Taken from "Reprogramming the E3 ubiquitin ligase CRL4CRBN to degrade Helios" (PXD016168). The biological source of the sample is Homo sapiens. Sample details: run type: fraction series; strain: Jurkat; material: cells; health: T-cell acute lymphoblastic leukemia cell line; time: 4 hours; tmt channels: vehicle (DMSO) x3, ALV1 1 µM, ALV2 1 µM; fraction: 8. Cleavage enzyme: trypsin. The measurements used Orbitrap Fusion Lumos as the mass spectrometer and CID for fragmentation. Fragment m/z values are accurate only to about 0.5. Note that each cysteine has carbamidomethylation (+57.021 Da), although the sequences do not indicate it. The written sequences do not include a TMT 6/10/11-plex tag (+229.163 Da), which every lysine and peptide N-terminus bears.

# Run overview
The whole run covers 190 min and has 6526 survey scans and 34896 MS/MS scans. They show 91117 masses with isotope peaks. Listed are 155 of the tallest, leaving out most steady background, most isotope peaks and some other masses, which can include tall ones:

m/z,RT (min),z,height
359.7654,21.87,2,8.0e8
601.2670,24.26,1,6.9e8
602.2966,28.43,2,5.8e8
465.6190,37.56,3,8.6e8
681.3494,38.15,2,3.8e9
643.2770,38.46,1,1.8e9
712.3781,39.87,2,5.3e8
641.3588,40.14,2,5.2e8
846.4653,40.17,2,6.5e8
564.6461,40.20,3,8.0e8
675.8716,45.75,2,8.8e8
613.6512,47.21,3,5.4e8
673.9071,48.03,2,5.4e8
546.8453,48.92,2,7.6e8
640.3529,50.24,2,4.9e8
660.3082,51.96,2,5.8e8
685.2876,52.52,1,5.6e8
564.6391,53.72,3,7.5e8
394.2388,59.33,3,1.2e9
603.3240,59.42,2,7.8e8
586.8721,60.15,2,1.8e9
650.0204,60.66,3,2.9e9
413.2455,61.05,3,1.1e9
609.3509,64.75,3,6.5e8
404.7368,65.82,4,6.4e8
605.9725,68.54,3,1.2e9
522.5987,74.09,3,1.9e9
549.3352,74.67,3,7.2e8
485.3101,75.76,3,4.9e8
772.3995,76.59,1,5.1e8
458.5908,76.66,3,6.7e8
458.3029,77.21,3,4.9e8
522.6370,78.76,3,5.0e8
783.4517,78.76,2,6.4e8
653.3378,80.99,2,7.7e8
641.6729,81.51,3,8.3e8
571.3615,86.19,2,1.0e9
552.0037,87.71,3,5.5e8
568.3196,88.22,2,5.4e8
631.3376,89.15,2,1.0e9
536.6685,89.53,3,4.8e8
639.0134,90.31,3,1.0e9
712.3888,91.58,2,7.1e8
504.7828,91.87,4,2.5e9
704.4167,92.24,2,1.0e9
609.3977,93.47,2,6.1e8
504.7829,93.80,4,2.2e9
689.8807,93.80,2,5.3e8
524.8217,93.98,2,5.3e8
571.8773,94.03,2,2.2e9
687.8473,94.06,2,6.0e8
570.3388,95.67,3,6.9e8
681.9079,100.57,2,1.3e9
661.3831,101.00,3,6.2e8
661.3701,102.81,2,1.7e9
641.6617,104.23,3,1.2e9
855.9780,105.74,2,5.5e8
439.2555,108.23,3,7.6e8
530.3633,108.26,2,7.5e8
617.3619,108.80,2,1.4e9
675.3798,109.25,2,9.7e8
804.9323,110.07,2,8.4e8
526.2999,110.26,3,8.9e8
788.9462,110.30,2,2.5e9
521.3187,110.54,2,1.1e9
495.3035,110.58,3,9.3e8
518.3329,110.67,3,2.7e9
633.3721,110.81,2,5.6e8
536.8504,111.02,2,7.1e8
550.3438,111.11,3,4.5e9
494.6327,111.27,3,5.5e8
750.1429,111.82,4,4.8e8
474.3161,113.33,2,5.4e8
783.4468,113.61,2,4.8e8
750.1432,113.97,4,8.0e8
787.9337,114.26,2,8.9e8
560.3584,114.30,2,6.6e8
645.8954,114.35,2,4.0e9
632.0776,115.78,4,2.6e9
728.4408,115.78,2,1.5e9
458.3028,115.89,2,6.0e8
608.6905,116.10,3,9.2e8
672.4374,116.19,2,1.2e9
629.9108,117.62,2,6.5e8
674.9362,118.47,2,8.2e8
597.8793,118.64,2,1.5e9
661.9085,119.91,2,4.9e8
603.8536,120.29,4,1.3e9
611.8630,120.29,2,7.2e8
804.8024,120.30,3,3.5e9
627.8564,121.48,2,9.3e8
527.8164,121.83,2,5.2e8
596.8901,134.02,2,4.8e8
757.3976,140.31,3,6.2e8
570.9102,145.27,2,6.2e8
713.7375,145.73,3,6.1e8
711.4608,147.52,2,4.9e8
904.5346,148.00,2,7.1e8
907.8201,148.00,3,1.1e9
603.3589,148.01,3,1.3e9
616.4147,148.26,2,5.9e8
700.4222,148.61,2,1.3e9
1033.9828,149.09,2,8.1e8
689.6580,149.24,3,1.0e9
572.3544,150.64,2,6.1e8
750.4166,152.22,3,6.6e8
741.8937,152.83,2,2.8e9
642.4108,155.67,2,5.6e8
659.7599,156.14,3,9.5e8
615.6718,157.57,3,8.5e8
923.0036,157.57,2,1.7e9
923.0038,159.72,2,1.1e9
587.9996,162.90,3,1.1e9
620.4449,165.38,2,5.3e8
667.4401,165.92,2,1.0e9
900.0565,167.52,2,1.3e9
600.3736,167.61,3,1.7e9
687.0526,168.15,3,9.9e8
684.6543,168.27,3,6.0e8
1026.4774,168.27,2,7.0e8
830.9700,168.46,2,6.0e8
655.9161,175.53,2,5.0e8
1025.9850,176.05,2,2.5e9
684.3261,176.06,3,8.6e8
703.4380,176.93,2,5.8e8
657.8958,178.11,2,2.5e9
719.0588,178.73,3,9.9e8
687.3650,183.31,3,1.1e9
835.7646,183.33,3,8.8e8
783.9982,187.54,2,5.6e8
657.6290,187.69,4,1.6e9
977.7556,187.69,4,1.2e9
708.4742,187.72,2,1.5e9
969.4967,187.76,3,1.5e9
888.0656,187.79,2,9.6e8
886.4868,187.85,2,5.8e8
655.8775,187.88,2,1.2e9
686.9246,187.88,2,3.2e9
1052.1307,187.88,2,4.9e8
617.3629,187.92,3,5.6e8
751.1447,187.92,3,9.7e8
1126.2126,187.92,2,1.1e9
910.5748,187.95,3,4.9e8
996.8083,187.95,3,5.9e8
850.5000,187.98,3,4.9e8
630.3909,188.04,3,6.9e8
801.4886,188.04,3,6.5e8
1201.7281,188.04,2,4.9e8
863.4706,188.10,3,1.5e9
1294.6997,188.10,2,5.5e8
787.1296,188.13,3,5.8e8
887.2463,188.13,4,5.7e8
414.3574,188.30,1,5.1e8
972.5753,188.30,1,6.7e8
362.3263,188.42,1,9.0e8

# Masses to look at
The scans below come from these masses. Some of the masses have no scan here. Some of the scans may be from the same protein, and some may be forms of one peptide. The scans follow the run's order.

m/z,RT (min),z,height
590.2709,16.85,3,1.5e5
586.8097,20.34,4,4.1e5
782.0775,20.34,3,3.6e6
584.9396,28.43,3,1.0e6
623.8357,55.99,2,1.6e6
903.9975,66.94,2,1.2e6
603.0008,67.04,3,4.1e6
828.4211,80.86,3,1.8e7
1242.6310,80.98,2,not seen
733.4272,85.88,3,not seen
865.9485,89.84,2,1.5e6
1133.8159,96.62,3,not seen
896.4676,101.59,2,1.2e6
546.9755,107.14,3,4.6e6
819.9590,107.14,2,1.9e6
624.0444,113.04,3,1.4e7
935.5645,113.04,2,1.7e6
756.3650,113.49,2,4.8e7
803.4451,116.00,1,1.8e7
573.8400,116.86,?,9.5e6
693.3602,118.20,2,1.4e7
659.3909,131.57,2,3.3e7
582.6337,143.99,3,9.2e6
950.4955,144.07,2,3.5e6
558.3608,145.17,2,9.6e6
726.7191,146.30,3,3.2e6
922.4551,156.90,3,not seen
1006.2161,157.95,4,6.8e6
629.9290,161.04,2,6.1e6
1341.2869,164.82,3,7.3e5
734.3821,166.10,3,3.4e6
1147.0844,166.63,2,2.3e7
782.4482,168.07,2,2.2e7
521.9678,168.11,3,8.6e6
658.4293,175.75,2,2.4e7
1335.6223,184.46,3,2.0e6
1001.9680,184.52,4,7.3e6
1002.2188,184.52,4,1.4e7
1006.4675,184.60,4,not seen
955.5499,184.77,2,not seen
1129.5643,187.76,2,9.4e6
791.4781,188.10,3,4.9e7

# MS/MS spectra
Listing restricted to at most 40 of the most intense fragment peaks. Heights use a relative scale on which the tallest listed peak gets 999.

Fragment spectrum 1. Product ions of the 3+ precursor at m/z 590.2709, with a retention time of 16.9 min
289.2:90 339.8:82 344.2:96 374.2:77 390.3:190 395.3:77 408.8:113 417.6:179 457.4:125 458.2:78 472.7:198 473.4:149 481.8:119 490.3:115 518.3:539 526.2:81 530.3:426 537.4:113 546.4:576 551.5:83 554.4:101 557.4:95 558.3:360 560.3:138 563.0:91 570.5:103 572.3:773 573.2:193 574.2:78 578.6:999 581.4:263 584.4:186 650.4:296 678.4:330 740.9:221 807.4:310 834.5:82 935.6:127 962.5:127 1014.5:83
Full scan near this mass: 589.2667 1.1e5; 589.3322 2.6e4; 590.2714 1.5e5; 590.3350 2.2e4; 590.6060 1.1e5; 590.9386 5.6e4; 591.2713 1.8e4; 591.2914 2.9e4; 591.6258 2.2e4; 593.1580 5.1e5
Rank 1: IM(ox)CPSQECQTNR 99%
Protein: DNA replication licensing factor MCM7 (MCM7, P33993)
Peak labels: b7++ at 546.4, y4 at 518.3, y5 at 678.4, y6 at 807.4, b3 at 650.4, b10++ at 740.9, b6-H2O++ at 472.7, y3 at 390.3, parent-H2O+++ at 584.4, y9++ at 560.3, y7 at 935.6, b6 at 962.5, b6++ at 481.8, b2 at 490.3, b7-H2O++ at 537.4, y2 at 289.2, y5++ at 339.8, b5 at 834.5, b4++ at 374.2, y6-H2O++ at 395.3

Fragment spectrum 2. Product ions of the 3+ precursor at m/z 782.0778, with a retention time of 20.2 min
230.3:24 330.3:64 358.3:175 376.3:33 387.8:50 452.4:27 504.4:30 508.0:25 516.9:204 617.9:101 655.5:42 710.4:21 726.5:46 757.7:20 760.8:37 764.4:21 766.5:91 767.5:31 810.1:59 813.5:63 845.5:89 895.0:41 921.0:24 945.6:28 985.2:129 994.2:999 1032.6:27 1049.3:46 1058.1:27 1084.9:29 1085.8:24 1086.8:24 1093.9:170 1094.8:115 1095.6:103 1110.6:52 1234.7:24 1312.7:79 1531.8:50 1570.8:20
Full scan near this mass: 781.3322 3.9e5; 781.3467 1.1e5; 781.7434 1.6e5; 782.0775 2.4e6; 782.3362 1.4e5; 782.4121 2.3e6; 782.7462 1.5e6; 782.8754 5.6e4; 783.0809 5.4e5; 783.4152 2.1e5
Rank 1: QPTVASPAESDEENRQK 99%
Protein: DNA-binding protein SATB1 (SATB1, Q01826)
Peak labels: y16++ at 994.2, y6++ at 516.9, b1 at 358.3, b16++ or y16-H2O++ at 985.2, y8++ at 617.9, y11++ at 766.5, y13++ at 845.5, b11 at 1312.7, a1 at 330.3, b6 at 813.5, y12++ at 810.1, b9 at 1110.6, y4++ at 387.8, y11 at 1531.8, b5 at 726.5, b4 at 655.5, y14++ at 895.0, y1 at 376.3, y2 at 504.4, y15++ at 945.6, y6 at 1032.6, y5++ at 452.4, y8 at 1234.7, b15++ at 921.0, b13 at 1570.8

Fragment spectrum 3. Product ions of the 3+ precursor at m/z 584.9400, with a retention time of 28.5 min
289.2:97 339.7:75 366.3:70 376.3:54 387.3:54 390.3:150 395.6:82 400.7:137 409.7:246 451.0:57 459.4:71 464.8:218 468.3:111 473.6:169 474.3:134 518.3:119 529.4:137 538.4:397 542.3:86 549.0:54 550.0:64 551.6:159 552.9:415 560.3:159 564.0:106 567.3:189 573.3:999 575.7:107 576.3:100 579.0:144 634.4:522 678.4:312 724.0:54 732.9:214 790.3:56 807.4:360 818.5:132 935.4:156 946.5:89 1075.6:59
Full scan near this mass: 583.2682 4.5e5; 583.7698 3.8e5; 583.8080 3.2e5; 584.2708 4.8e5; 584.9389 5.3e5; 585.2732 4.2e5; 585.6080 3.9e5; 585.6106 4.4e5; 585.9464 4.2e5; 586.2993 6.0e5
Compared with scan 1, the neutral mass is about 15.99 Da lighter. Shared peaks include scan 1's y2, y3, y4, y5, y5++, y6, y7 and y9++. Shifted by that mass, divided by the ion's charge: that scan's b2 to 474.3, b3 to 634.4, b4++ to 366.3, b5 to 818.5, b6 to 946.5.
Rank 1: IMCPSQECQTNR 99%
Protein: DNA replication licensing factor MCM7 (MCM7, P33993)
Peak labels: b3 at 634.4, b7++ at 538.4, y6 at 807.4, y5 at 678.4, b5++ at 409.7, b6-H2O++ at 464.8, b10++ at 732.9, b6++ at 473.6, y9++ at 560.3, y7 at 935.4, y3 at 390.3, parent-H2O+++ at 579.0, b7-H2O++ at 529.4, b2 at 474.3, b5 at 818.5, y4 at 518.3, y7++ at 468.3, y2 at 289.2, b6 at 946.5, y5++ at 339.7, y7-H2O++ at 459.4, b4++ at 366.3, b7 at 1075.6, b10-H2O++ at 724.0

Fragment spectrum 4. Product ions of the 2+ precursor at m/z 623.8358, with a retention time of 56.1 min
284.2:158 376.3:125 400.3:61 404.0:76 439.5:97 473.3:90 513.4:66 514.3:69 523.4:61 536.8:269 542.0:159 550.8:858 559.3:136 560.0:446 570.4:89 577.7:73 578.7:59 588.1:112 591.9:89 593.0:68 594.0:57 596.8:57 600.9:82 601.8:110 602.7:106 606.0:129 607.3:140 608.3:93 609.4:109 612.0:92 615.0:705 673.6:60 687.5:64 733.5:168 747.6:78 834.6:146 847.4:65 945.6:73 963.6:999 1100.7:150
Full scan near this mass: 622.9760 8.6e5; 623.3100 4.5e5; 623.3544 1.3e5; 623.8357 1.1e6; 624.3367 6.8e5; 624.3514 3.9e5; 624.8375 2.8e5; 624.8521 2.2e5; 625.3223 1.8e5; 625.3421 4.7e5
Rank 1: GILGYTEHQ 99%
Protein: Glyceraldehyde-3-phosphate dehydrogenase (GAPDH, P04406)
Peak labels: b7 at 963.6, b8++ at 550.8, parent-H2O++ at 615.0, b5 at 733.5, y2 at 284.2, b8 at 1100.7, b6 at 834.6, b4 at 570.4, b7-H2O at 945.6, y4 at 514.3, b3 at 513.4, y7 at 847.4, b2 at 400.3

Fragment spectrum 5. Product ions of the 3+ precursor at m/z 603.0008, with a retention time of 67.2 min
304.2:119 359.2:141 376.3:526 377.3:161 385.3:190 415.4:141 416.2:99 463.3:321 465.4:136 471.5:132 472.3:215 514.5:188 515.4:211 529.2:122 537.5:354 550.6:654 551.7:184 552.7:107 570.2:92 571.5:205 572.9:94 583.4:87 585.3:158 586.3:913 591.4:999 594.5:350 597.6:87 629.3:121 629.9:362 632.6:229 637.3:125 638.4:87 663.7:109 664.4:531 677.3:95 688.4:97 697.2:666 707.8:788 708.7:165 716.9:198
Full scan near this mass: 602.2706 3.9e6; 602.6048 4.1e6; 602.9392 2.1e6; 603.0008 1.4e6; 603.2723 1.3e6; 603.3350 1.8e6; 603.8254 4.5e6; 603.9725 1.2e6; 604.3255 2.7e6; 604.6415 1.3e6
Rank 1: AEEEAAVVAASSSK 90%
Protein: Trinucleotide repeat-containing gene 18 protein (TNRC18, O15417)
Peak labels: b10++ at 586.3, b9++ or y3 at 550.6, y1 at 376.3, y2 at 463.3, y1 13C at 377.3, b7++ at 465.4, y4 at 637.3, b4 at 688.4

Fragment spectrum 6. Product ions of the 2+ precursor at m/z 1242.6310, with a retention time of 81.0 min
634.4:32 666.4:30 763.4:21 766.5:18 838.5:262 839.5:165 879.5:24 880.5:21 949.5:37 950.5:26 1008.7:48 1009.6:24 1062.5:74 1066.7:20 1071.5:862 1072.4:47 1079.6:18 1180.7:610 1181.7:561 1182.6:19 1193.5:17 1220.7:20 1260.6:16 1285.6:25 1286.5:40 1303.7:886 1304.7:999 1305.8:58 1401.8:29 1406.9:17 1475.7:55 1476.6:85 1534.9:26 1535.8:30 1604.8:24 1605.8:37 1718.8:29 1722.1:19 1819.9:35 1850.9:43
Rank 1: LPPQ(deam)TLEGDPGAEGEEGTTTVR 50% or LPPQTLEGDPGAEGEEGTTTVR isolated at M+1 40%
Protein: 7SK snRNA methylphosphate capping enzyme (MEPCE, Q7L2J0)
Peak labels under the best match: y13 at 1303.7, y21++ at 1071.5, y21-H2O++ at 1062.5, y15 at 1475.7, b16 at 1850.9, y13-NH3 at 1286.5, y9 at 949.5, y6 at 634.4, b13 at 1535.8, b4 at 666.4, y14-NH3 at 1401.8, y9 13C at 950.5, y13-H2O at 1285.6, y16 at 1604.8, b7 at 1009.6, y7 at 763.4, b8 at 1066.7

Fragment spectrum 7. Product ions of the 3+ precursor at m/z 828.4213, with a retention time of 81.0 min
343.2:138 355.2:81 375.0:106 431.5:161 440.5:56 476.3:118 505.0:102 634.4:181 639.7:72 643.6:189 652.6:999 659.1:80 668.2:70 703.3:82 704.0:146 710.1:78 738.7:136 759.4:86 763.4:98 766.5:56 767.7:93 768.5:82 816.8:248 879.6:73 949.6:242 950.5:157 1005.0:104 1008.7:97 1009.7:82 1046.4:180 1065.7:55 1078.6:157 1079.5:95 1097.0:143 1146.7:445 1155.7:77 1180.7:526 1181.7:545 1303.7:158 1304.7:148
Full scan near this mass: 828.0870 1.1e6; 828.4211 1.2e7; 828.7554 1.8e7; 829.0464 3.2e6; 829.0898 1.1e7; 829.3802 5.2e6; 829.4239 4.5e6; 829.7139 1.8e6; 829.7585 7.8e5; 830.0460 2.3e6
Rank 1: LPPQTLEGDPGAEGEEGTTTVR 99%
Protein: 7SK snRNA methylphosphate capping enzyme (MEPCE, Q7L2J0)
Peak labels: y13++ at 652.6, b9 at 1180.7, y9 at 949.6, y13-H2O++ at 643.6, y6 at 634.4, y13 at 1303.7, y10 at 1078.6, y9 13C at 950.5, y13 13C at 1304.7, b1 at 343.2, y15++ at 738.7, y4 at 476.3, b7++ at 505.0, y7 at 763.4, b7 at 1008.7, y10 13C at 1079.5, b12++ at 703.3, b11-H2O++ at 659.1, y14++ at 710.1, b6 at 879.6, b11++ at 668.2, b5 at 766.5, b8 at 1065.7

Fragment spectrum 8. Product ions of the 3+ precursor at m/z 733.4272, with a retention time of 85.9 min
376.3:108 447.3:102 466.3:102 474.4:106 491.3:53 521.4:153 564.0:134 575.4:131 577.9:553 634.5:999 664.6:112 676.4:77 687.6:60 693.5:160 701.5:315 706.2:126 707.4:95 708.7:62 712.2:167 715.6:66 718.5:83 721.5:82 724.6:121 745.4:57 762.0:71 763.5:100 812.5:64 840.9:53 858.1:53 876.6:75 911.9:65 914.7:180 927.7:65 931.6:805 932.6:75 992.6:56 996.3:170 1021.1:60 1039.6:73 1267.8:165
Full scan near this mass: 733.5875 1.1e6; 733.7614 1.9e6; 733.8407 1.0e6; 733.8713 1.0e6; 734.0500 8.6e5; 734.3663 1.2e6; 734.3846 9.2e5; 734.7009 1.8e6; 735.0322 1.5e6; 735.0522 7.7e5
Rank 1: DGRGALQNIIPASTGAAK 99%
Protein: Glyceraldehyde-3-phosphate dehydrogenase (GAPDH, P04406)
Peak labels: b10++ at 634.5, y8 at 931.6, b9++ at 577.9, b10 at 1267.8, b8++ at 521.4, y4 at 575.4, y1 at 376.3, y2 at 447.3, y8++ at 466.3, y6 at 763.5, b12++ at 718.5, y5 at 676.4, y8 13C at 932.6, b16++ at 876.6, b13++ at 762.0, b17++ at 911.9, y6-H2O at 745.4, b15++ at 840.9

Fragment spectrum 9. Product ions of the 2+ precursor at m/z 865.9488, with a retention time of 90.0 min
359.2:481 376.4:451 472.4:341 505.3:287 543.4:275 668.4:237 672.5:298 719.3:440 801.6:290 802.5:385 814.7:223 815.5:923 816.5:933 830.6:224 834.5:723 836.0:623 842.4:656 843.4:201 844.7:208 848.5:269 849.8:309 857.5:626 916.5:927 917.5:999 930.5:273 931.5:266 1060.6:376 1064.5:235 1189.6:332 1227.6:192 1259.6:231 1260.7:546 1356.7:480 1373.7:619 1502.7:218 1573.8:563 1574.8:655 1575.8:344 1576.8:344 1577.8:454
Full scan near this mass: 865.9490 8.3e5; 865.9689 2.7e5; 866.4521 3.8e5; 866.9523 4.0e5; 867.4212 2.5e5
Rank 1: Q(deam)IAEEDFYEK 98%
Protein: DNA replication licensing factor MCM7 (MCM7, P33993)
Peak labels: b6 at 916.5, y4 at 815.5, b1 at 359.2, y1 at 376.4, b2 at 472.4, b4 at 672.5, b5 at 801.6, y2 at 505.3, b3 at 543.4, y5 at 930.5, y3 at 668.4, y8 at 1259.6

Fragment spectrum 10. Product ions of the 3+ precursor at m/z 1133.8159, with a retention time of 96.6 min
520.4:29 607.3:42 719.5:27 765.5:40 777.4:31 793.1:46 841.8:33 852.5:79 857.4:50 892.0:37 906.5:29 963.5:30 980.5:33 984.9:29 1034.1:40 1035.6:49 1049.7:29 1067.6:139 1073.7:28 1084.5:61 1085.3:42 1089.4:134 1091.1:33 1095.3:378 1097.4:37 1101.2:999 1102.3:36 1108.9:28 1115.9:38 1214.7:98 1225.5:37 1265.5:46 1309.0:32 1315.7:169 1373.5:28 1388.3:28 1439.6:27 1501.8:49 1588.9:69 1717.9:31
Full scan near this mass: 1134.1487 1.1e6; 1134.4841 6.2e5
Rank 1: GNSS(ph)DHEGCWNEESWTFSQSGTSGSK 50% or GNS(ph)SDHEGCWNEESWTFSQSGTSGSK 40%
Protein: HMG box transcription factor BBX (BBX, Q8WY36)
Peak labels under the best match: parent-H3PO4+++ at 1101.2, y11 at 1315.7, y9 at 1067.6, y10 at 1214.7, y7 at 852.5, y13 at 1588.9, b16-H2O++ at 1084.5, b13-H3PO4++ at 857.4, y12 at 1501.8, b12-H3PO4++ at 793.1, b19-H2O++ at 1265.5, y4 at 607.3, y6 at 765.5, b15-H2O++ at 1034.1, y8 at 980.5, b12++ at 841.8, b11++ at 777.4, y14 at 1717.9, y8-NH3 at 963.5, y3 at 520.4, b13++ at 906.5, b10 at 1439.6

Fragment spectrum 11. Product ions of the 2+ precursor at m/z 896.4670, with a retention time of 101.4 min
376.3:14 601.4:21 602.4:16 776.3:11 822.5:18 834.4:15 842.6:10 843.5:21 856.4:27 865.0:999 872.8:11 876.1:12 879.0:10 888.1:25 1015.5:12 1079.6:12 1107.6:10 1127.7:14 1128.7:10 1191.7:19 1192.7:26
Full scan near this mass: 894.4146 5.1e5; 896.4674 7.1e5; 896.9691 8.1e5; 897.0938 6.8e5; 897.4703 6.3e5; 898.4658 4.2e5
Rank 1: AM(ox)QNFLQLPEAER 60%
Protein: DNA-binding protein SATB1 (SATB1, Q01826), if the peptide is right
Peak labels: y5 at 601.4, b8 at 1191.7

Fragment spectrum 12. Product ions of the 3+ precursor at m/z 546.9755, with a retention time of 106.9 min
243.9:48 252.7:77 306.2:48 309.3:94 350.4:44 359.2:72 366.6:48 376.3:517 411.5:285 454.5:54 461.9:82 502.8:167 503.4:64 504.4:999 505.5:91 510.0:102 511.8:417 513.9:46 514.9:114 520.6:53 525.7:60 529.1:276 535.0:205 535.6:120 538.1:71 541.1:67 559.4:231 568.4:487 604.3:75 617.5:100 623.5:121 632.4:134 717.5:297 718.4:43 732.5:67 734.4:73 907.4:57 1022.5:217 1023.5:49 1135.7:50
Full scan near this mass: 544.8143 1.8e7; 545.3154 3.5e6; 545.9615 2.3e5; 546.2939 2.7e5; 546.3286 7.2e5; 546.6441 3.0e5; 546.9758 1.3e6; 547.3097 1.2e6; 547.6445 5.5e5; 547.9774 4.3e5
Rank 1: QFTSVDDLQK 99%
Protein: Zinc finger protein 521 (ZNF521, Q96K83)
Peak labels: y2 at 504.4, y1 at 376.3, b7++ at 511.8, b8-H2O++ or y8-NH3++ at 559.4, b7 at 1022.5, b7-H2O++ at 502.8, b9++ or y9-H2O++ at 632.4, b9-H2O++ at 623.5, y3 at 617.5, y3++ at 309.3, y2 13C at 505.5, y2++ at 252.7, y1-NH3 at 359.2, parent-H2O+++ at 541.1, y4 at 732.5, b6 at 907.4, b6++ at 454.5, b8 at 1135.7, b7 13C at 1023.5

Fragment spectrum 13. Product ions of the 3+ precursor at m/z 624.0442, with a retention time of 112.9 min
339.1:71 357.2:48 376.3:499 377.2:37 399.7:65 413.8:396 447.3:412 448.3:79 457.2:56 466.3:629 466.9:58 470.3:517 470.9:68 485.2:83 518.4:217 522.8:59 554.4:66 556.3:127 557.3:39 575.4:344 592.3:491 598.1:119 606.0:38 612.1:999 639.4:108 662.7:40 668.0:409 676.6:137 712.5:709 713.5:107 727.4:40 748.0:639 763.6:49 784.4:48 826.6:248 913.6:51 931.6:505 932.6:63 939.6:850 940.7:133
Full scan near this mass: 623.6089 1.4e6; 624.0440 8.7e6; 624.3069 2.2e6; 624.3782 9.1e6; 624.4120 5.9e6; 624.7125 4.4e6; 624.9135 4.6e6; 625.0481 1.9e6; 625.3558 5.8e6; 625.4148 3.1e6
Compared with scan 8, the neutral mass is about 328.15 Da lighter. Shared peaks include that scan's y1, y2, y4, y6, y8 and y8++. Moved by the same mass, divided by the ion's charge: scan 8's b10 to 939.6 (b7 here), b10++ to 470.3 (b7++ here), b12++ to 554.4 (b9++ here), b13++ to 598.1 (b10++ here), b16++ to 712.5 (b13++ here).
Rank 1: GALQNIIPASTGAAK 99%
Protein: Glyceraldehyde-3-phosphate dehydrogenase (GAPDH, P04406)
Peak labels: b7 at 939.6, b13++ at 712.5, b14++ at 748.0, y8++ at 466.3, b7++ at 470.3, y8 at 931.6, y1 at 376.3, y2 at 447.3, b12-H2O++ at 668.0, y4 at 575.4, b6 at 826.6, y3 at 518.4, y5 or b12++ at 676.6, b7 13C at 940.7, b10++ at 598.1, b11-H2O++ at 639.4, y2 13C at 448.3, b9++ at 554.4, y8 13C at 932.6, y9++ at 522.8, y8-H2O at 913.6, y6 at 763.6, y1 13C at 377.2

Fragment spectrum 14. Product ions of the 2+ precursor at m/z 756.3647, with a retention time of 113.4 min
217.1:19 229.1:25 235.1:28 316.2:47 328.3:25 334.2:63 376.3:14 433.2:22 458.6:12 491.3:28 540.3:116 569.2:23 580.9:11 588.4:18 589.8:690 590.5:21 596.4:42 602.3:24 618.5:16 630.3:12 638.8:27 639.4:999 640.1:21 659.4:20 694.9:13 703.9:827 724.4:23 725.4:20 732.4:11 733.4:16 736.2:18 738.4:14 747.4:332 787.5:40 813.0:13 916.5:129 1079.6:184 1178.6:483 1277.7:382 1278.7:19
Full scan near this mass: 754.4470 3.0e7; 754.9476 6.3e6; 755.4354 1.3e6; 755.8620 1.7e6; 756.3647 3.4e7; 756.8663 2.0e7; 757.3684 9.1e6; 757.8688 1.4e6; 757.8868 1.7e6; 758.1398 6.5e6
Rank 1: WGDAGAEYVVES 99%
Protein: Glyceraldehyde-3-phosphate dehydrogenase (GAPDH, P04406)
Peak labels: b9 at 1178.6, b10 at 1277.7, parent-H2O++ at 747.4, b8 at 1079.6, b7 at 916.5, y3 at 334.2, y3-H2O at 316.2, y5 at 596.4, b6 at 787.5, y2 at 235.1, y4 at 433.2, b4 at 659.4, b10 13C at 1278.7, b3 at 588.4

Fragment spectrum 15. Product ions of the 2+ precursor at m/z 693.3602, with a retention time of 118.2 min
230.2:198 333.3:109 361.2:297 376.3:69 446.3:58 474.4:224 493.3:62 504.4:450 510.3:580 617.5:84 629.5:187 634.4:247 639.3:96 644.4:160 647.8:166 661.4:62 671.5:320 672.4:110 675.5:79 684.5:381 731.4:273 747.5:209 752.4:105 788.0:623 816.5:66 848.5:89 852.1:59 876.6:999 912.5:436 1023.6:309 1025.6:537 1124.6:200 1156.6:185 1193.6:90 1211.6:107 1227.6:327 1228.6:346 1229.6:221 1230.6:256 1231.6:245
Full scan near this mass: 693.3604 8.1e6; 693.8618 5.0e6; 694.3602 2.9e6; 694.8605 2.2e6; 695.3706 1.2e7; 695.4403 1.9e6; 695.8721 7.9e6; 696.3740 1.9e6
Rank 1: MICLEFTSR 99%
Protein: Protein phosphatase Slingshot homolog 2 (SSH2, Q76I76)
Peak labels: b5 at 876.6, y4 at 510.3, y8 at 1025.6, y7 at 912.5, parent-H2O++ at 684.5, b6 at 1023.6, b1 at 361.2, b3 at 634.4, b2 at 474.4, b4 at 747.5, b7 at 1124.6, a1 at 333.3, b8 at 1211.6, y6 at 752.4, y5 at 639.3, b8-H2O at 1193.6, a5 at 848.5, y4-NH3 at 493.3, a2 at 446.3

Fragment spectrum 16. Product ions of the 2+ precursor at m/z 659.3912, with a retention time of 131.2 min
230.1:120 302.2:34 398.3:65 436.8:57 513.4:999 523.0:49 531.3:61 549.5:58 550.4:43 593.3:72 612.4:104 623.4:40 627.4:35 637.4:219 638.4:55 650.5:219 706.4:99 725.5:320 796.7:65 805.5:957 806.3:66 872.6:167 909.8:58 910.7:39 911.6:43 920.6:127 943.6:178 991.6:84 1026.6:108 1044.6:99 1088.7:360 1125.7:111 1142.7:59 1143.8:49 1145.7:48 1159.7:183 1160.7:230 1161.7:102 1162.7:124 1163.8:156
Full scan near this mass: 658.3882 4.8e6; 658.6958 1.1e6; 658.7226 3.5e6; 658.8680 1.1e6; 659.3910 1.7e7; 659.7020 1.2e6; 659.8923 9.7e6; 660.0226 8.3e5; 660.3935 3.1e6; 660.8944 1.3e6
Rank 1: PADVIFATVR 99%
Protein: DNA replication licensing factor MCM7 (MCM7, P33993)
Peak labels: b3 at 513.4, y7 at 805.5, b5 at 725.5, parent-H2O++ at 650.5, b7 at 943.6, b6 at 872.6, y8 at 920.6, b9-H2O at 1125.7, b8-H2O at 1026.6, b4 at 612.4, b8 at 1044.6, y6 at 706.4, y9 at 991.6, y5 at 593.3, y7 13C at 806.3, b2 at 398.3

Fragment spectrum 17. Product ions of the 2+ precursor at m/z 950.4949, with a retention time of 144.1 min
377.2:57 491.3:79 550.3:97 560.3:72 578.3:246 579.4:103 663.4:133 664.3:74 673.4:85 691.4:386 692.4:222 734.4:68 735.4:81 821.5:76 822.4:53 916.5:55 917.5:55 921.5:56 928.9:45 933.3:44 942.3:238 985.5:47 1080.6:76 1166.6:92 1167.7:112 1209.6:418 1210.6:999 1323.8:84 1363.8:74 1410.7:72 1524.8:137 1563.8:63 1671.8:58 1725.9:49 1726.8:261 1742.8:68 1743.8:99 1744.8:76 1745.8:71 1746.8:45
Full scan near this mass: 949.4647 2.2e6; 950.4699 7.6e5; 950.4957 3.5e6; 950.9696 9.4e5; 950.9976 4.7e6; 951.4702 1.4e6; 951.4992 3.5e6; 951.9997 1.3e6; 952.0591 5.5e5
Rank 1: FNSLPQYSPVTFDR 99%
Protein: HMG box transcription factor BBX (BBX, Q8WY36)
Peak labels: y10 at 1209.6, b4 at 691.4, b3 at 578.3, b4 13C at 692.4, a4 at 663.4, b3 13C at 579.4, a3 at 550.3, b8 at 1166.6, b4-H2O at 673.4, b2 at 491.3, y7 at 821.5, b3-H2O at 560.3, y6 at 734.4, b1 at 377.2, b6 at 916.5, b13 at 1725.9

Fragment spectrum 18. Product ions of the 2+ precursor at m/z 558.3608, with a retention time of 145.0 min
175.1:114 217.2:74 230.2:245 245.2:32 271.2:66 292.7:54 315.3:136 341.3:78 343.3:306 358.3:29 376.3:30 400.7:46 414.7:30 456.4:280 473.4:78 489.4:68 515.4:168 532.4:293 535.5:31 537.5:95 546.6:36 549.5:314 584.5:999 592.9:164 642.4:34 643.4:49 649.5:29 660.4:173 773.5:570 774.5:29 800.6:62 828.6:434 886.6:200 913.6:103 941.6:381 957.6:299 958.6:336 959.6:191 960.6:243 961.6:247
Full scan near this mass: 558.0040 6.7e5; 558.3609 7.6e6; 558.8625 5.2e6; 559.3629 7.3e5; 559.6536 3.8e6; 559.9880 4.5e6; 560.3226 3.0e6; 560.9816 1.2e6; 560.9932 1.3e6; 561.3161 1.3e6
Rank 1: LLQPFLR 99%
Protein: Protein phosphatase Slingshot homolog 2 (SSH2, Q76I76)
Peak labels: b3 at 584.5, y6 at 773.5, b5 at 828.6, b6 at 941.6, parent-H2O++ at 549.5, b1 at 343.3, y4 at 532.4, b2 at 456.4, y5 at 660.4, y4-NH3 at 515.4, a1 at 315.3, y1 at 175.1, y2-NH3 at 271.2, a5 at 800.6, y5-NH3 at 643.4, y5-H2O at 642.4, y6 13C at 774.5

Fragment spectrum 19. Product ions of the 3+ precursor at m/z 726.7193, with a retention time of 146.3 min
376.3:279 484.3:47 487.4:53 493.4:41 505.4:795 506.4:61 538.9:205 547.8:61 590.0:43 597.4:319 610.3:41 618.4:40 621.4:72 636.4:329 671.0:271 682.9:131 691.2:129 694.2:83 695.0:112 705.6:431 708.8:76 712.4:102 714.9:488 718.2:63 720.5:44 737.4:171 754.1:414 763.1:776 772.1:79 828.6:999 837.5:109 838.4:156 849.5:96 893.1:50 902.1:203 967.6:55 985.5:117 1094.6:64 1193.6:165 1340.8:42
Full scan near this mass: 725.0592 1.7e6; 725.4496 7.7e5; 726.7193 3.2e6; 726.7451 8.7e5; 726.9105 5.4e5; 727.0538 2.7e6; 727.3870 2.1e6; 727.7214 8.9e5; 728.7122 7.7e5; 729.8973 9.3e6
Rank 1: EYVVESTGVFTTMEK 99%
Protein: Glyceraldehyde-3-phosphate dehydrogenase (GAPDH, P04406)
Peak labels: b13-H2O++ at 828.6, y2 at 505.4, b12-H2O++ at 763.1, y3 at 636.4, b9++ at 597.4, y1 at 376.3, b10++ at 671.0, b8-H2O++ at 538.9, b14++ at 902.1, y4 at 737.4, b9 at 1193.6, y5 at 838.4, y6 at 985.5, b13++ at 837.5, b11-H2O++ at 712.4, b5 at 849.5, b12++ at 772.1, b3 at 621.4, b8 at 1094.6, y2 13C at 506.4, b8++ at 547.8, y6-H2O at 967.6, y2-H2O at 487.4, b14-H2O++ at 893.1, b4 at 720.5, b10 at 1340.8, y6++ at 493.4, y3-H2O at 618.4

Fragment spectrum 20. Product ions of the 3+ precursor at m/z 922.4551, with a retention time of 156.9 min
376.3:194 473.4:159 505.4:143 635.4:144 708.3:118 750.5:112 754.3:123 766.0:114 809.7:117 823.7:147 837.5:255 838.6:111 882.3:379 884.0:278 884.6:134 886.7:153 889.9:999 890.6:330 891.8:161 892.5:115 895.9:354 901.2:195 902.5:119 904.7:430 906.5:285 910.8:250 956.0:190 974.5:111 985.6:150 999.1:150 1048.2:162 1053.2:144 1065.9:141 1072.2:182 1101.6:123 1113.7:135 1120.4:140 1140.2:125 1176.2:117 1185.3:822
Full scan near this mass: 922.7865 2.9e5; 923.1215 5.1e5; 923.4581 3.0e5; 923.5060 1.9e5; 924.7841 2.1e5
Rank 1: S(ph)PLFQFAEISSSTSHSDASTK 75%
Protein: HMG box transcription factor BBX (BBX, Q8WY36), if the peptide is right
Peak labels: parent-H3PO4+++ at 889.9, y20++ at 1185.3, b5 at 882.3, y6 at 837.5, y1 at 376.3, b15-H2O++ at 956.0, y4 at 635.4, b17++ at 1065.9, b4 at 754.3, b18++ at 1101.6, y20-H2O++ at 1176.2, y5 at 750.5, y6 13C at 838.6, y7 at 974.5

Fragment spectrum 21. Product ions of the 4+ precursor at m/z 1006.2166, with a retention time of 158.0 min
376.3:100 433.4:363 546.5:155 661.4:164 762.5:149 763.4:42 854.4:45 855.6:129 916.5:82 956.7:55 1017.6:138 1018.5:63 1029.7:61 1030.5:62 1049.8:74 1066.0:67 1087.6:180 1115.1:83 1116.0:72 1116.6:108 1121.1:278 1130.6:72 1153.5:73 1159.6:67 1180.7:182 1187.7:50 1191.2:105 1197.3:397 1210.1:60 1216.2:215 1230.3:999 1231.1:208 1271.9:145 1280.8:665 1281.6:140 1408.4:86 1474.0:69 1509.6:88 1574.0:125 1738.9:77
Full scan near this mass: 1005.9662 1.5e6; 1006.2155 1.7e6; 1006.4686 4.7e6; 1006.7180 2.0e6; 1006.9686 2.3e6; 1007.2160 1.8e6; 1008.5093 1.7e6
Rank 1: GADHSSAPPADGDDEEMM(ox)ATEVTPSAMAELTDLGK isolated at M+1 60% or GADHSSAPPADGDDEEM(ox)MATEVTPSAMAELTDLGK isolated at M+1 35%
Protein: Exportin-5 (XPO5, Q9HAV4)
Peak labels under the best match: b22++ at 1230.3, b23++ at 1280.8, y2 at 433.4, y19++ at 1121.1, b21++ at 1180.7, y4 at 661.4, y3 at 546.5, y5 at 762.5, b23-H2O++ at 1271.9, b7 at 855.6, b29++ at 1574.0, y1 at 376.3, b28++ at 1509.6, b26++ at 1408.4, b9 at 1049.8, b27++ at 1474.0, b17++ at 956.7, y5 13C at 763.4

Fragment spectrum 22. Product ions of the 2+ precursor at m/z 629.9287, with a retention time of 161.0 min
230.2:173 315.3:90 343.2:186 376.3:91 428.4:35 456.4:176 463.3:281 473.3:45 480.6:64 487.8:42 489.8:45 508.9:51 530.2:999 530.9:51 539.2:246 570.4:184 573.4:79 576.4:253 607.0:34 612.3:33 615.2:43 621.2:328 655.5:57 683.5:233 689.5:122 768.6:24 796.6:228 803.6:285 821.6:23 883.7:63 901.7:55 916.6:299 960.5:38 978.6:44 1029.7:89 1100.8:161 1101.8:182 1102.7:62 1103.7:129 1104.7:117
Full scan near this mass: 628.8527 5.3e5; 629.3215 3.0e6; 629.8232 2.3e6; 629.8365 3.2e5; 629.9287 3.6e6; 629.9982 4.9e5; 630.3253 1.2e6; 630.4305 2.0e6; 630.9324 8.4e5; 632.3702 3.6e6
Rank 1: LLNLISK 99%
Protein: Phorbol-12-myristate-13-acetate-induced protein 1 (PMAIP1, Q13794)
Peak labels: parent-H2O++ at 621.2, y6 at 916.6, y5 at 803.6, y2 at 463.3, y3 at 576.4, b4 at 683.5, b5 at 796.6, b1 at 343.2, b3 at 570.4, b2 at 456.4, y4 at 689.5, y1 at 376.3, a1 at 315.3, b6 at 883.7, a4 at 655.5, a2 at 428.4, a5 at 768.6

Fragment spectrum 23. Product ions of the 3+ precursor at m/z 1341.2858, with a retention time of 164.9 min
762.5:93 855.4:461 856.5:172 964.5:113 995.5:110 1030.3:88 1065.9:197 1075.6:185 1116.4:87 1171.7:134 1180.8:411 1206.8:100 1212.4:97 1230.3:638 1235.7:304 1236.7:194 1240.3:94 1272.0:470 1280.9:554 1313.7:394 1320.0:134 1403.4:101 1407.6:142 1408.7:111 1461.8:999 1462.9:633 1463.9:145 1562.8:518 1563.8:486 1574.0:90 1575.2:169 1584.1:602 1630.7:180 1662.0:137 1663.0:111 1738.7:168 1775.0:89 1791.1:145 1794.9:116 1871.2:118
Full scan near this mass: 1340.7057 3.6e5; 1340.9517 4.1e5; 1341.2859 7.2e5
Rank 1: GADHSSAPPADGDDEEM(ox)MATEVTPSAMAELTDLGK isolated at M+1 70% or GADHSSAPPADGDDEEMM(ox)ATEVTPSAMAELTDLGK isolated at M+1 30%
Protein: Exportin-5 (XPO5, Q9HAV4)
Peak labels under the best match: y12 at 1461.8, b22++ at 1230.3, y12 13C at 1462.9, y28++ at 1584.1, b23++ at 1280.9, y13 at 1562.8, y13 13C at 1563.8, b7 at 855.4, b21++ at 1180.8, b11 at 1235.7, b11 13C at 1236.7, y8 at 1075.6, b30++ at 1630.7, b7 13C at 856.5, b32++ at 1738.7, y15 at 1791.1, b13 at 1407.6, y14 at 1662.0, b24-H2O++ at 1320.0, b21-H2O++ at 1171.7, b33++ at 1794.9, b17++ at 964.5, b13 13C at 1408.7, y9 at 1206.8, y5 at 762.5, b29++ at 1574.0, y32++ at 1775.0, b18++ at 1030.3, b20++ at 1116.4

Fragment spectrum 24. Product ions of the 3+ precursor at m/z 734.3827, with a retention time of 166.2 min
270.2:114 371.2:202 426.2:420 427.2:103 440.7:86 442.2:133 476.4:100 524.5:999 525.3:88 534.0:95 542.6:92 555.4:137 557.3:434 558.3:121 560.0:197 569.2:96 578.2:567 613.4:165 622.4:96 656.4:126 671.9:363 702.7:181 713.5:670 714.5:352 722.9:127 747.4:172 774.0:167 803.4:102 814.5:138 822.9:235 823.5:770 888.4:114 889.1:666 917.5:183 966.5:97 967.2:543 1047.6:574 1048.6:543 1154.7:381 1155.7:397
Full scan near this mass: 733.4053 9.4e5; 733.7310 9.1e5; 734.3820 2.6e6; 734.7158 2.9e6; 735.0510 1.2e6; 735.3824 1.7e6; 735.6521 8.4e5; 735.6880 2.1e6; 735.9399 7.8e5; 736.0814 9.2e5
Rank 1: VIISAPSADAPM(ox)FVMGVNH 99%
Protein: Glyceraldehyde-3-phosphate dehydrogenase (GAPDH, P04406)
Peak labels: y9++ at 524.5, b5 at 713.5, y9 at 1047.6, b10++ at 578.2, y5 at 557.3, y4 at 426.2, b10 at 1154.7, b5 13C at 714.5, b14++ at 822.9, y10++ at 560.0, b3 at 555.4, b2 at 442.2, y6 at 656.4, y5 13C at 558.3, b15++ at 888.4, y2 at 270.2, y4 13C at 427.2, y7 at 803.4, b17++ at 966.5, b9++ at 542.6

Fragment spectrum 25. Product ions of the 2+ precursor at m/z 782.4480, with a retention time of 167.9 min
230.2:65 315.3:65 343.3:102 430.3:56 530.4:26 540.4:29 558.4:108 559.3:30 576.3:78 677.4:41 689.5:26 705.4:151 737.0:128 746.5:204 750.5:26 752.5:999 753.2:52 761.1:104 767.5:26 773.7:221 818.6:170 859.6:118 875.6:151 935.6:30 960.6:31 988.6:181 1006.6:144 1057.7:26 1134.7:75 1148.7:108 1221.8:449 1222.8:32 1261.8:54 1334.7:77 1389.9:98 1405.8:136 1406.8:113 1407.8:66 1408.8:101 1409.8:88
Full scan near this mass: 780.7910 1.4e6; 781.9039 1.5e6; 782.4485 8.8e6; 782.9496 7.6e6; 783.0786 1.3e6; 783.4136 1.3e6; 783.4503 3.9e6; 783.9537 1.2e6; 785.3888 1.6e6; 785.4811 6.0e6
Rank 1: ISQFLGICIQR 99%
Protein: Large ribosomal subunit protein bL19m (MRPL19, P49406)
Peak labels: y10 at 1221.8, parent-H2O++ at 773.7, y6 at 746.5, b7 at 988.6, b5 at 818.6, b4 at 705.4, b6 at 875.6, y8 at 1006.6, y7 at 859.6, b8 at 1148.7, b3 at 558.4, b1 at 343.3, b10 at 1389.9, y4 at 576.3, y9 at 1134.7, a1 at 315.3, b2 at 430.3, b9 at 1261.8, a4 at 677.4, y10 13C at 1222.8, a7 at 960.6, b3-H2O at 540.4, a3 at 530.4, y5 at 689.5

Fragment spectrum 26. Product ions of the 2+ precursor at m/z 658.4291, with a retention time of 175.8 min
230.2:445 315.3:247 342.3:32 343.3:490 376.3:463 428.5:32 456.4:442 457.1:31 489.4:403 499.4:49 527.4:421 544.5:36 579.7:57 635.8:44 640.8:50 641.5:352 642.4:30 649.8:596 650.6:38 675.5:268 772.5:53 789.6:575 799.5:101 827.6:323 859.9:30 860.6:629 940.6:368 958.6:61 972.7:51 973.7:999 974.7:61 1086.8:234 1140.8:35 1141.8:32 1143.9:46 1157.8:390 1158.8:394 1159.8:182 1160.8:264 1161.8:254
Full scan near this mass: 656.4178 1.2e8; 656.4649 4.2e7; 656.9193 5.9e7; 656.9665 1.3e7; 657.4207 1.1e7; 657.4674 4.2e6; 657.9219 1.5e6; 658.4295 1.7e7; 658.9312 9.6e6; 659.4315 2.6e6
Rank 1: ILANWLK 99%
Protein: Germinal-center associated nuclear protein (MCM3AP, O60318)
Peak labels: y6 at 973.7, y5 at 860.6, parent-H2O++ at 649.8, y4 at 789.6, b1 at 343.3, y1 at 376.3, b2 at 456.4, b3 at 527.4, y2 at 489.4, b6 at 940.6, b4 at 641.5, b5 at 827.6, y3 at 675.5, a1 at 315.3, a5 at 799.5, y6 13C at 974.7, y4-NH3 at 772.5, a3 at 499.4, a2 at 428.5, b4 13C at 642.4

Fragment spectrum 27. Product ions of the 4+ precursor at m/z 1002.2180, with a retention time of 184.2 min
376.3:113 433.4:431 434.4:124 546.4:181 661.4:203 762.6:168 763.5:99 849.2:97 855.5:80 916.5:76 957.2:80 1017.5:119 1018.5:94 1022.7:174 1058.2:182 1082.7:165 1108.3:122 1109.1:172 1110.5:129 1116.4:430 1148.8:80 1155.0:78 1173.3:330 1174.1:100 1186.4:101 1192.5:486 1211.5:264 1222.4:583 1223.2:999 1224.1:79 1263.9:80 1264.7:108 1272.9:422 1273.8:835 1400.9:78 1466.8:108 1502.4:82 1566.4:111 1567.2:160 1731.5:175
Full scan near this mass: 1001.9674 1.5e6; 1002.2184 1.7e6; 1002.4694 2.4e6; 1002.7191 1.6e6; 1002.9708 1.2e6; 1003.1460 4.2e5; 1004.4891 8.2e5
Rank 1: GADHSSAPPADGDDEEMMATEVTPSAMAELTDLGK isolated at M+1 90%
Protein: Exportin-5 (XPO5, Q9HAV4)
Peak labels: b22++ at 1222.4, y2 at 433.4, b23++ at 1272.9, y4 at 661.4, y3 at 546.4, y5 at 762.6, y2 13C at 434.4, b20++ at 1108.3, y1 at 376.3, a12 at 1264.7, y5 13C at 763.5, b23-H2O++ at 1263.9, b7 at 855.5

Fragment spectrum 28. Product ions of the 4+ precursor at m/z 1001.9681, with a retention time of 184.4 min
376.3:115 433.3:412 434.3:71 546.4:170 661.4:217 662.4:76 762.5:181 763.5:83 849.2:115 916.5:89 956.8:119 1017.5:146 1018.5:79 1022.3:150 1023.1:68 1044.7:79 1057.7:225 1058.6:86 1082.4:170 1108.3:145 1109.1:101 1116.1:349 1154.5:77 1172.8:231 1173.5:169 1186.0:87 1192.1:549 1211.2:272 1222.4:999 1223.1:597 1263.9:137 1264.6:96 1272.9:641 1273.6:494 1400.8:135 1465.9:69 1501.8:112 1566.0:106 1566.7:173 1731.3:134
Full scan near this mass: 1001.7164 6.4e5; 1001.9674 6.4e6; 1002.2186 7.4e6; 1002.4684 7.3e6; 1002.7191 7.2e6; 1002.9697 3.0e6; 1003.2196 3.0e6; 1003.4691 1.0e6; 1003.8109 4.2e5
Rank 1: GADHSSAPPADGDDEEMMATEVTPSAMAELTDLGK 90%
Protein: Exportin-5 (XPO5, Q9HAV4)
Peak labels: b22++ at 1222.4, b23++ at 1272.9, y2 at 433.3, b21++ at 1172.8, b19++ or y8-H2O at 1057.7, y4 at 661.4, y5 at 762.5, y28-H2O++ at 1566.7, y3 at 546.4, b18++ at 1022.3, b20++ at 1108.3, b17++ at 956.8, y1 at 376.3, b29++ at 1566.0, a12 at 1264.6, y5 13C at 763.5, y4 13C at 662.4, y2 13C at 434.3, b27++ at 1465.9

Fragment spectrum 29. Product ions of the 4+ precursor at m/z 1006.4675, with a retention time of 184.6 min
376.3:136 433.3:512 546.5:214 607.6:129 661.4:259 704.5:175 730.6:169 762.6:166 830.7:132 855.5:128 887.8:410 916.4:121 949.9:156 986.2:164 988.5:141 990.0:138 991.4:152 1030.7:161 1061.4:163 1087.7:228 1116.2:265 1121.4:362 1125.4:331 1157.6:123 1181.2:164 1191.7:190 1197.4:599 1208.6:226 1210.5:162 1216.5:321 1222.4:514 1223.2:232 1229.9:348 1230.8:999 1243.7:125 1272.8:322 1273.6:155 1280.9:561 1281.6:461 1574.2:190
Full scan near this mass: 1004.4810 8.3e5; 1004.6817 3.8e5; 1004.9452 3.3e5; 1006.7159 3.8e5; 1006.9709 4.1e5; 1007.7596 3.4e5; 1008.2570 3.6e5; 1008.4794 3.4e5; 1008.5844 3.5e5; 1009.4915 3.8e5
Rank 1: GADHSSAPPADGDDEEMM(ox)ATEVTPSAMAELTDLGK isolated at M+2 40% or GADHSSAPPADGDDEEM(ox)MATEVTPSAMAELTDLGK isolated at M+2 40% or GADHSSAPPADGDDEEMMATEVTPSAM(ox)AELTDLGK isolated at M+2 10%
Protein: Exportin-5 (XPO5, Q9HAV4)
Peak labels under the best match: b23++ at 1280.9, y2 at 433.3, y19++ at 1121.4, b22++ at 1229.9, b20++ at 1116.2, y4 at 661.4, y3 at 546.5, b13++ at 704.5, y5 at 762.6, y1 at 376.3, b7 at 855.5

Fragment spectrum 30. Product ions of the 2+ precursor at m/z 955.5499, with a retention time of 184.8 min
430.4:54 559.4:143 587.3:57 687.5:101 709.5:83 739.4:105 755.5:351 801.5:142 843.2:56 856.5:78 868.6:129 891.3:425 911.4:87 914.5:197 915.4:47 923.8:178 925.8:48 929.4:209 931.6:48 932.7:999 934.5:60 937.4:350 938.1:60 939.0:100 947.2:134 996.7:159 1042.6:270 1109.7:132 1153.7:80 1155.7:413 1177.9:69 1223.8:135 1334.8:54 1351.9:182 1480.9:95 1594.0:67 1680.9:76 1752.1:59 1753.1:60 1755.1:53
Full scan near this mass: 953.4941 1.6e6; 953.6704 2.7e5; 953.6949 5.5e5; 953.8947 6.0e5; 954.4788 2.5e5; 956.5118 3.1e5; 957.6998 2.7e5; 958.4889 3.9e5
Rank 1: SLEQNIQLPAALLS(fo)R 85%
Protein: DNA replication licensing factor MCM7 (MCM7, P33993)
Peak labels: b8 at 1155.7, y7 at 755.5, b7 at 1042.6, b6 at 914.5, y12 at 1351.9, y9 at 996.7, b3 at 559.4, b5 at 801.5, y11 at 1223.8, y10 at 1109.7, y8 at 868.6, b4 at 687.5, y13 at 1480.9, y14 at 1594.0, y5 at 587.3, y12-NH3 at 1334.8, b2 at 430.4, b6 13C at 915.4

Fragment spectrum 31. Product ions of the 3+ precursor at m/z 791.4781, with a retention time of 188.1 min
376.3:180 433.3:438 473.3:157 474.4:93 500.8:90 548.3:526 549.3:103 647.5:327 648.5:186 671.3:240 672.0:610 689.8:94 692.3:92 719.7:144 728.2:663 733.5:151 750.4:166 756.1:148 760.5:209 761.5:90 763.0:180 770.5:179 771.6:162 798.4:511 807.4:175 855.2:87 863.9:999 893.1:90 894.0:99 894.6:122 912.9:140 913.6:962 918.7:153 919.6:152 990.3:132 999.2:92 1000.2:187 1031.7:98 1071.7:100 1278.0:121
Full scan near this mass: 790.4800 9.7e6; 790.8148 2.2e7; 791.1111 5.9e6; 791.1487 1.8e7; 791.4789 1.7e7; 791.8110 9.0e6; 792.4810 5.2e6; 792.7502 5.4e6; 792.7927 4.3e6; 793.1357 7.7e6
Rank 1: INLSLSTLGNVISALVDGK 99%
Protein: Kinesin-like protein KIF3A (KIF3A, Q9Y496)
Peak labels: b15++ at 863.9, b12++ at 728.2, y3 at 548.3, y2 at 433.3, y4 at 647.5, b11++ at 671.3, y5 at 760.5, y1 at 376.3, b5 at 770.5, b14++ at 807.4, y7 at 918.7, b16++ at 912.9, b18-H2O++ at 990.3, y3 13C at 549.3, b8 at 1071.7, y8 at 1031.7, b18++ at 999.2, y16-H2O++ at 893.1, y5 13C at 761.5

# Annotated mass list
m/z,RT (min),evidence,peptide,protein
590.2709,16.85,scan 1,IM(ox)CPSQECQTNR,MCM7
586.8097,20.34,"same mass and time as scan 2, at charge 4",QPTVASPAESDEENRQK,SATB1
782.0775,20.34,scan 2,QPTVASPAESDEENRQK,SATB1
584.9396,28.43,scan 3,IMCPSQECQTNR,MCM7
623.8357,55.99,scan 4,GILGYTEHQ,GAPDH
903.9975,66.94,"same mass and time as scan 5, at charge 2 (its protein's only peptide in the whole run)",AEEEAAVVAASSSK,TNRC18 (rests on one peptide)
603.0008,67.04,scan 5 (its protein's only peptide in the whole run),AEEEAAVVAASSSK,TNRC18 (rests on one peptide)
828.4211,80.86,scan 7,LPPQTLEGDPGAEGEEGTTTVR,MEPCE
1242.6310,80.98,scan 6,LPPQ(deam)TLEGDPGAEGEEGTTTVR (uncertain),MEPCE
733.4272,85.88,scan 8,DGRGALQNIIPASTGAAK,GAPDH
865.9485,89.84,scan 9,Q(deam)IAEEDFYEK,MCM7
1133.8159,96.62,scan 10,GNSS(ph)DHEGCWNEESWTFSQSGTSGSK (site uncertain),BBX
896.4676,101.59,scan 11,AM(ox)QNFLQLPEAER (uncertain),"SATB1, if the peptide is right"
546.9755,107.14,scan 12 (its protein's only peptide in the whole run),QFTSVDDLQK,ZNF521 (rests on one peptide)
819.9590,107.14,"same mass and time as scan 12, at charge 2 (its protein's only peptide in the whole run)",QFTSVDDLQK,ZNF521 (rests on one peptide)
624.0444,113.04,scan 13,GALQNIIPASTGAAK,GAPDH
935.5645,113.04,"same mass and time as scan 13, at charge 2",GALQNIIPASTGAAK,GAPDH
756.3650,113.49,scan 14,WGDAGAEYVVES,GAPDH
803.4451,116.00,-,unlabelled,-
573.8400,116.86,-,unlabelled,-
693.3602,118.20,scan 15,MICLEFTSR,SSH2
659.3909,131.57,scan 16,PADVIFATVR,MCM7
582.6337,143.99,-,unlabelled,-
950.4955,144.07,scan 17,FNSLPQYSPVTFDR,BBX
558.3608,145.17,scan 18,LLQPFLR,SSH2
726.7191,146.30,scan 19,EYVVESTGVFTTMEK,GAPDH
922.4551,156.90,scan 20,S(ph)PLFQFAEISSSTSHSDASTK (uncertain),"BBX, if the peptide is right"
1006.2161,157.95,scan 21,GADHSSAPPADGDDEEMM(ox)ATEVTPSAMAELTDLGK isolated at M+1 (site uncertain),XPO5
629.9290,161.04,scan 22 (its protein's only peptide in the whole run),LLNLISK,PMAIP1 (rests on one peptide)
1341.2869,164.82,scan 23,GADHSSAPPADGDDEEM(ox)MATEVTPSAMAELTDLGK isolated at M+1 (site uncertain),XPO5
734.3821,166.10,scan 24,VIISAPSADAPM(ox)FVMGVNH,GAPDH
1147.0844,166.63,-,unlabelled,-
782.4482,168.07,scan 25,ISQFLGICIQR,MRPL19
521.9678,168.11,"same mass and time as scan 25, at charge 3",ISQFLGICIQR,MRPL19
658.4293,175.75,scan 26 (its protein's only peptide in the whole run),ILANWLK,MCM3AP (rests on one peptide)
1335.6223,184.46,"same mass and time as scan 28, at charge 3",GADHSSAPPADGDDEEMMATEVTPSAMAELTDLGK,XPO5
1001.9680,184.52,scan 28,GADHSSAPPADGDDEEMMATEVTPSAMAELTDLGK,XPO5
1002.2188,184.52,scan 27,GADHSSAPPADGDDEEMMATEVTPSAMAELTDLGK isolated at M+1,XPO5
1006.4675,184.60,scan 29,GADHSSAPPADGDDEEMM(ox)ATEVTPSAMAELTDLGK isolated at M+2 (site uncertain),XPO5
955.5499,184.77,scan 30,SLEQNIQLPAALLS(fo)R,MCM7
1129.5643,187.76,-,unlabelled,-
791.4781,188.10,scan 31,INLSLSTLGNVISALVDGK,KIF3A

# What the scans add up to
- Scans 1, 3, 9, 16 and 30: 4 peptides of DNA replication licensing factor MCM7 (MCM7, P33993). These scans cover residues 204-215, 326-335, 500-514 and 657-666 of its 719 residues.
- Scans 4, 8, 13, 14, 19 and 24: 6 peptides of Glyceraldehyde-3-phosphate dehydrogenase (GAPDH, P04406). These scans cover residues 87-107, 119-137, 198-215 and 272-280 of its 335 residues.
- Scans 10 and 17: 2 peptides of HMG box transcription factor BBX (BBX, Q8WY36). These scans cover residues 646-671 and 697-710 of its 941 residues. Scan 20 may belong here too.
- Scans 15 and 18: 2 peptides of Protein phosphatase Slingshot homolog 2 (SSH2, Q76I76). These scans cover residues 527-535 and 1288-1294 of its 1423 residues.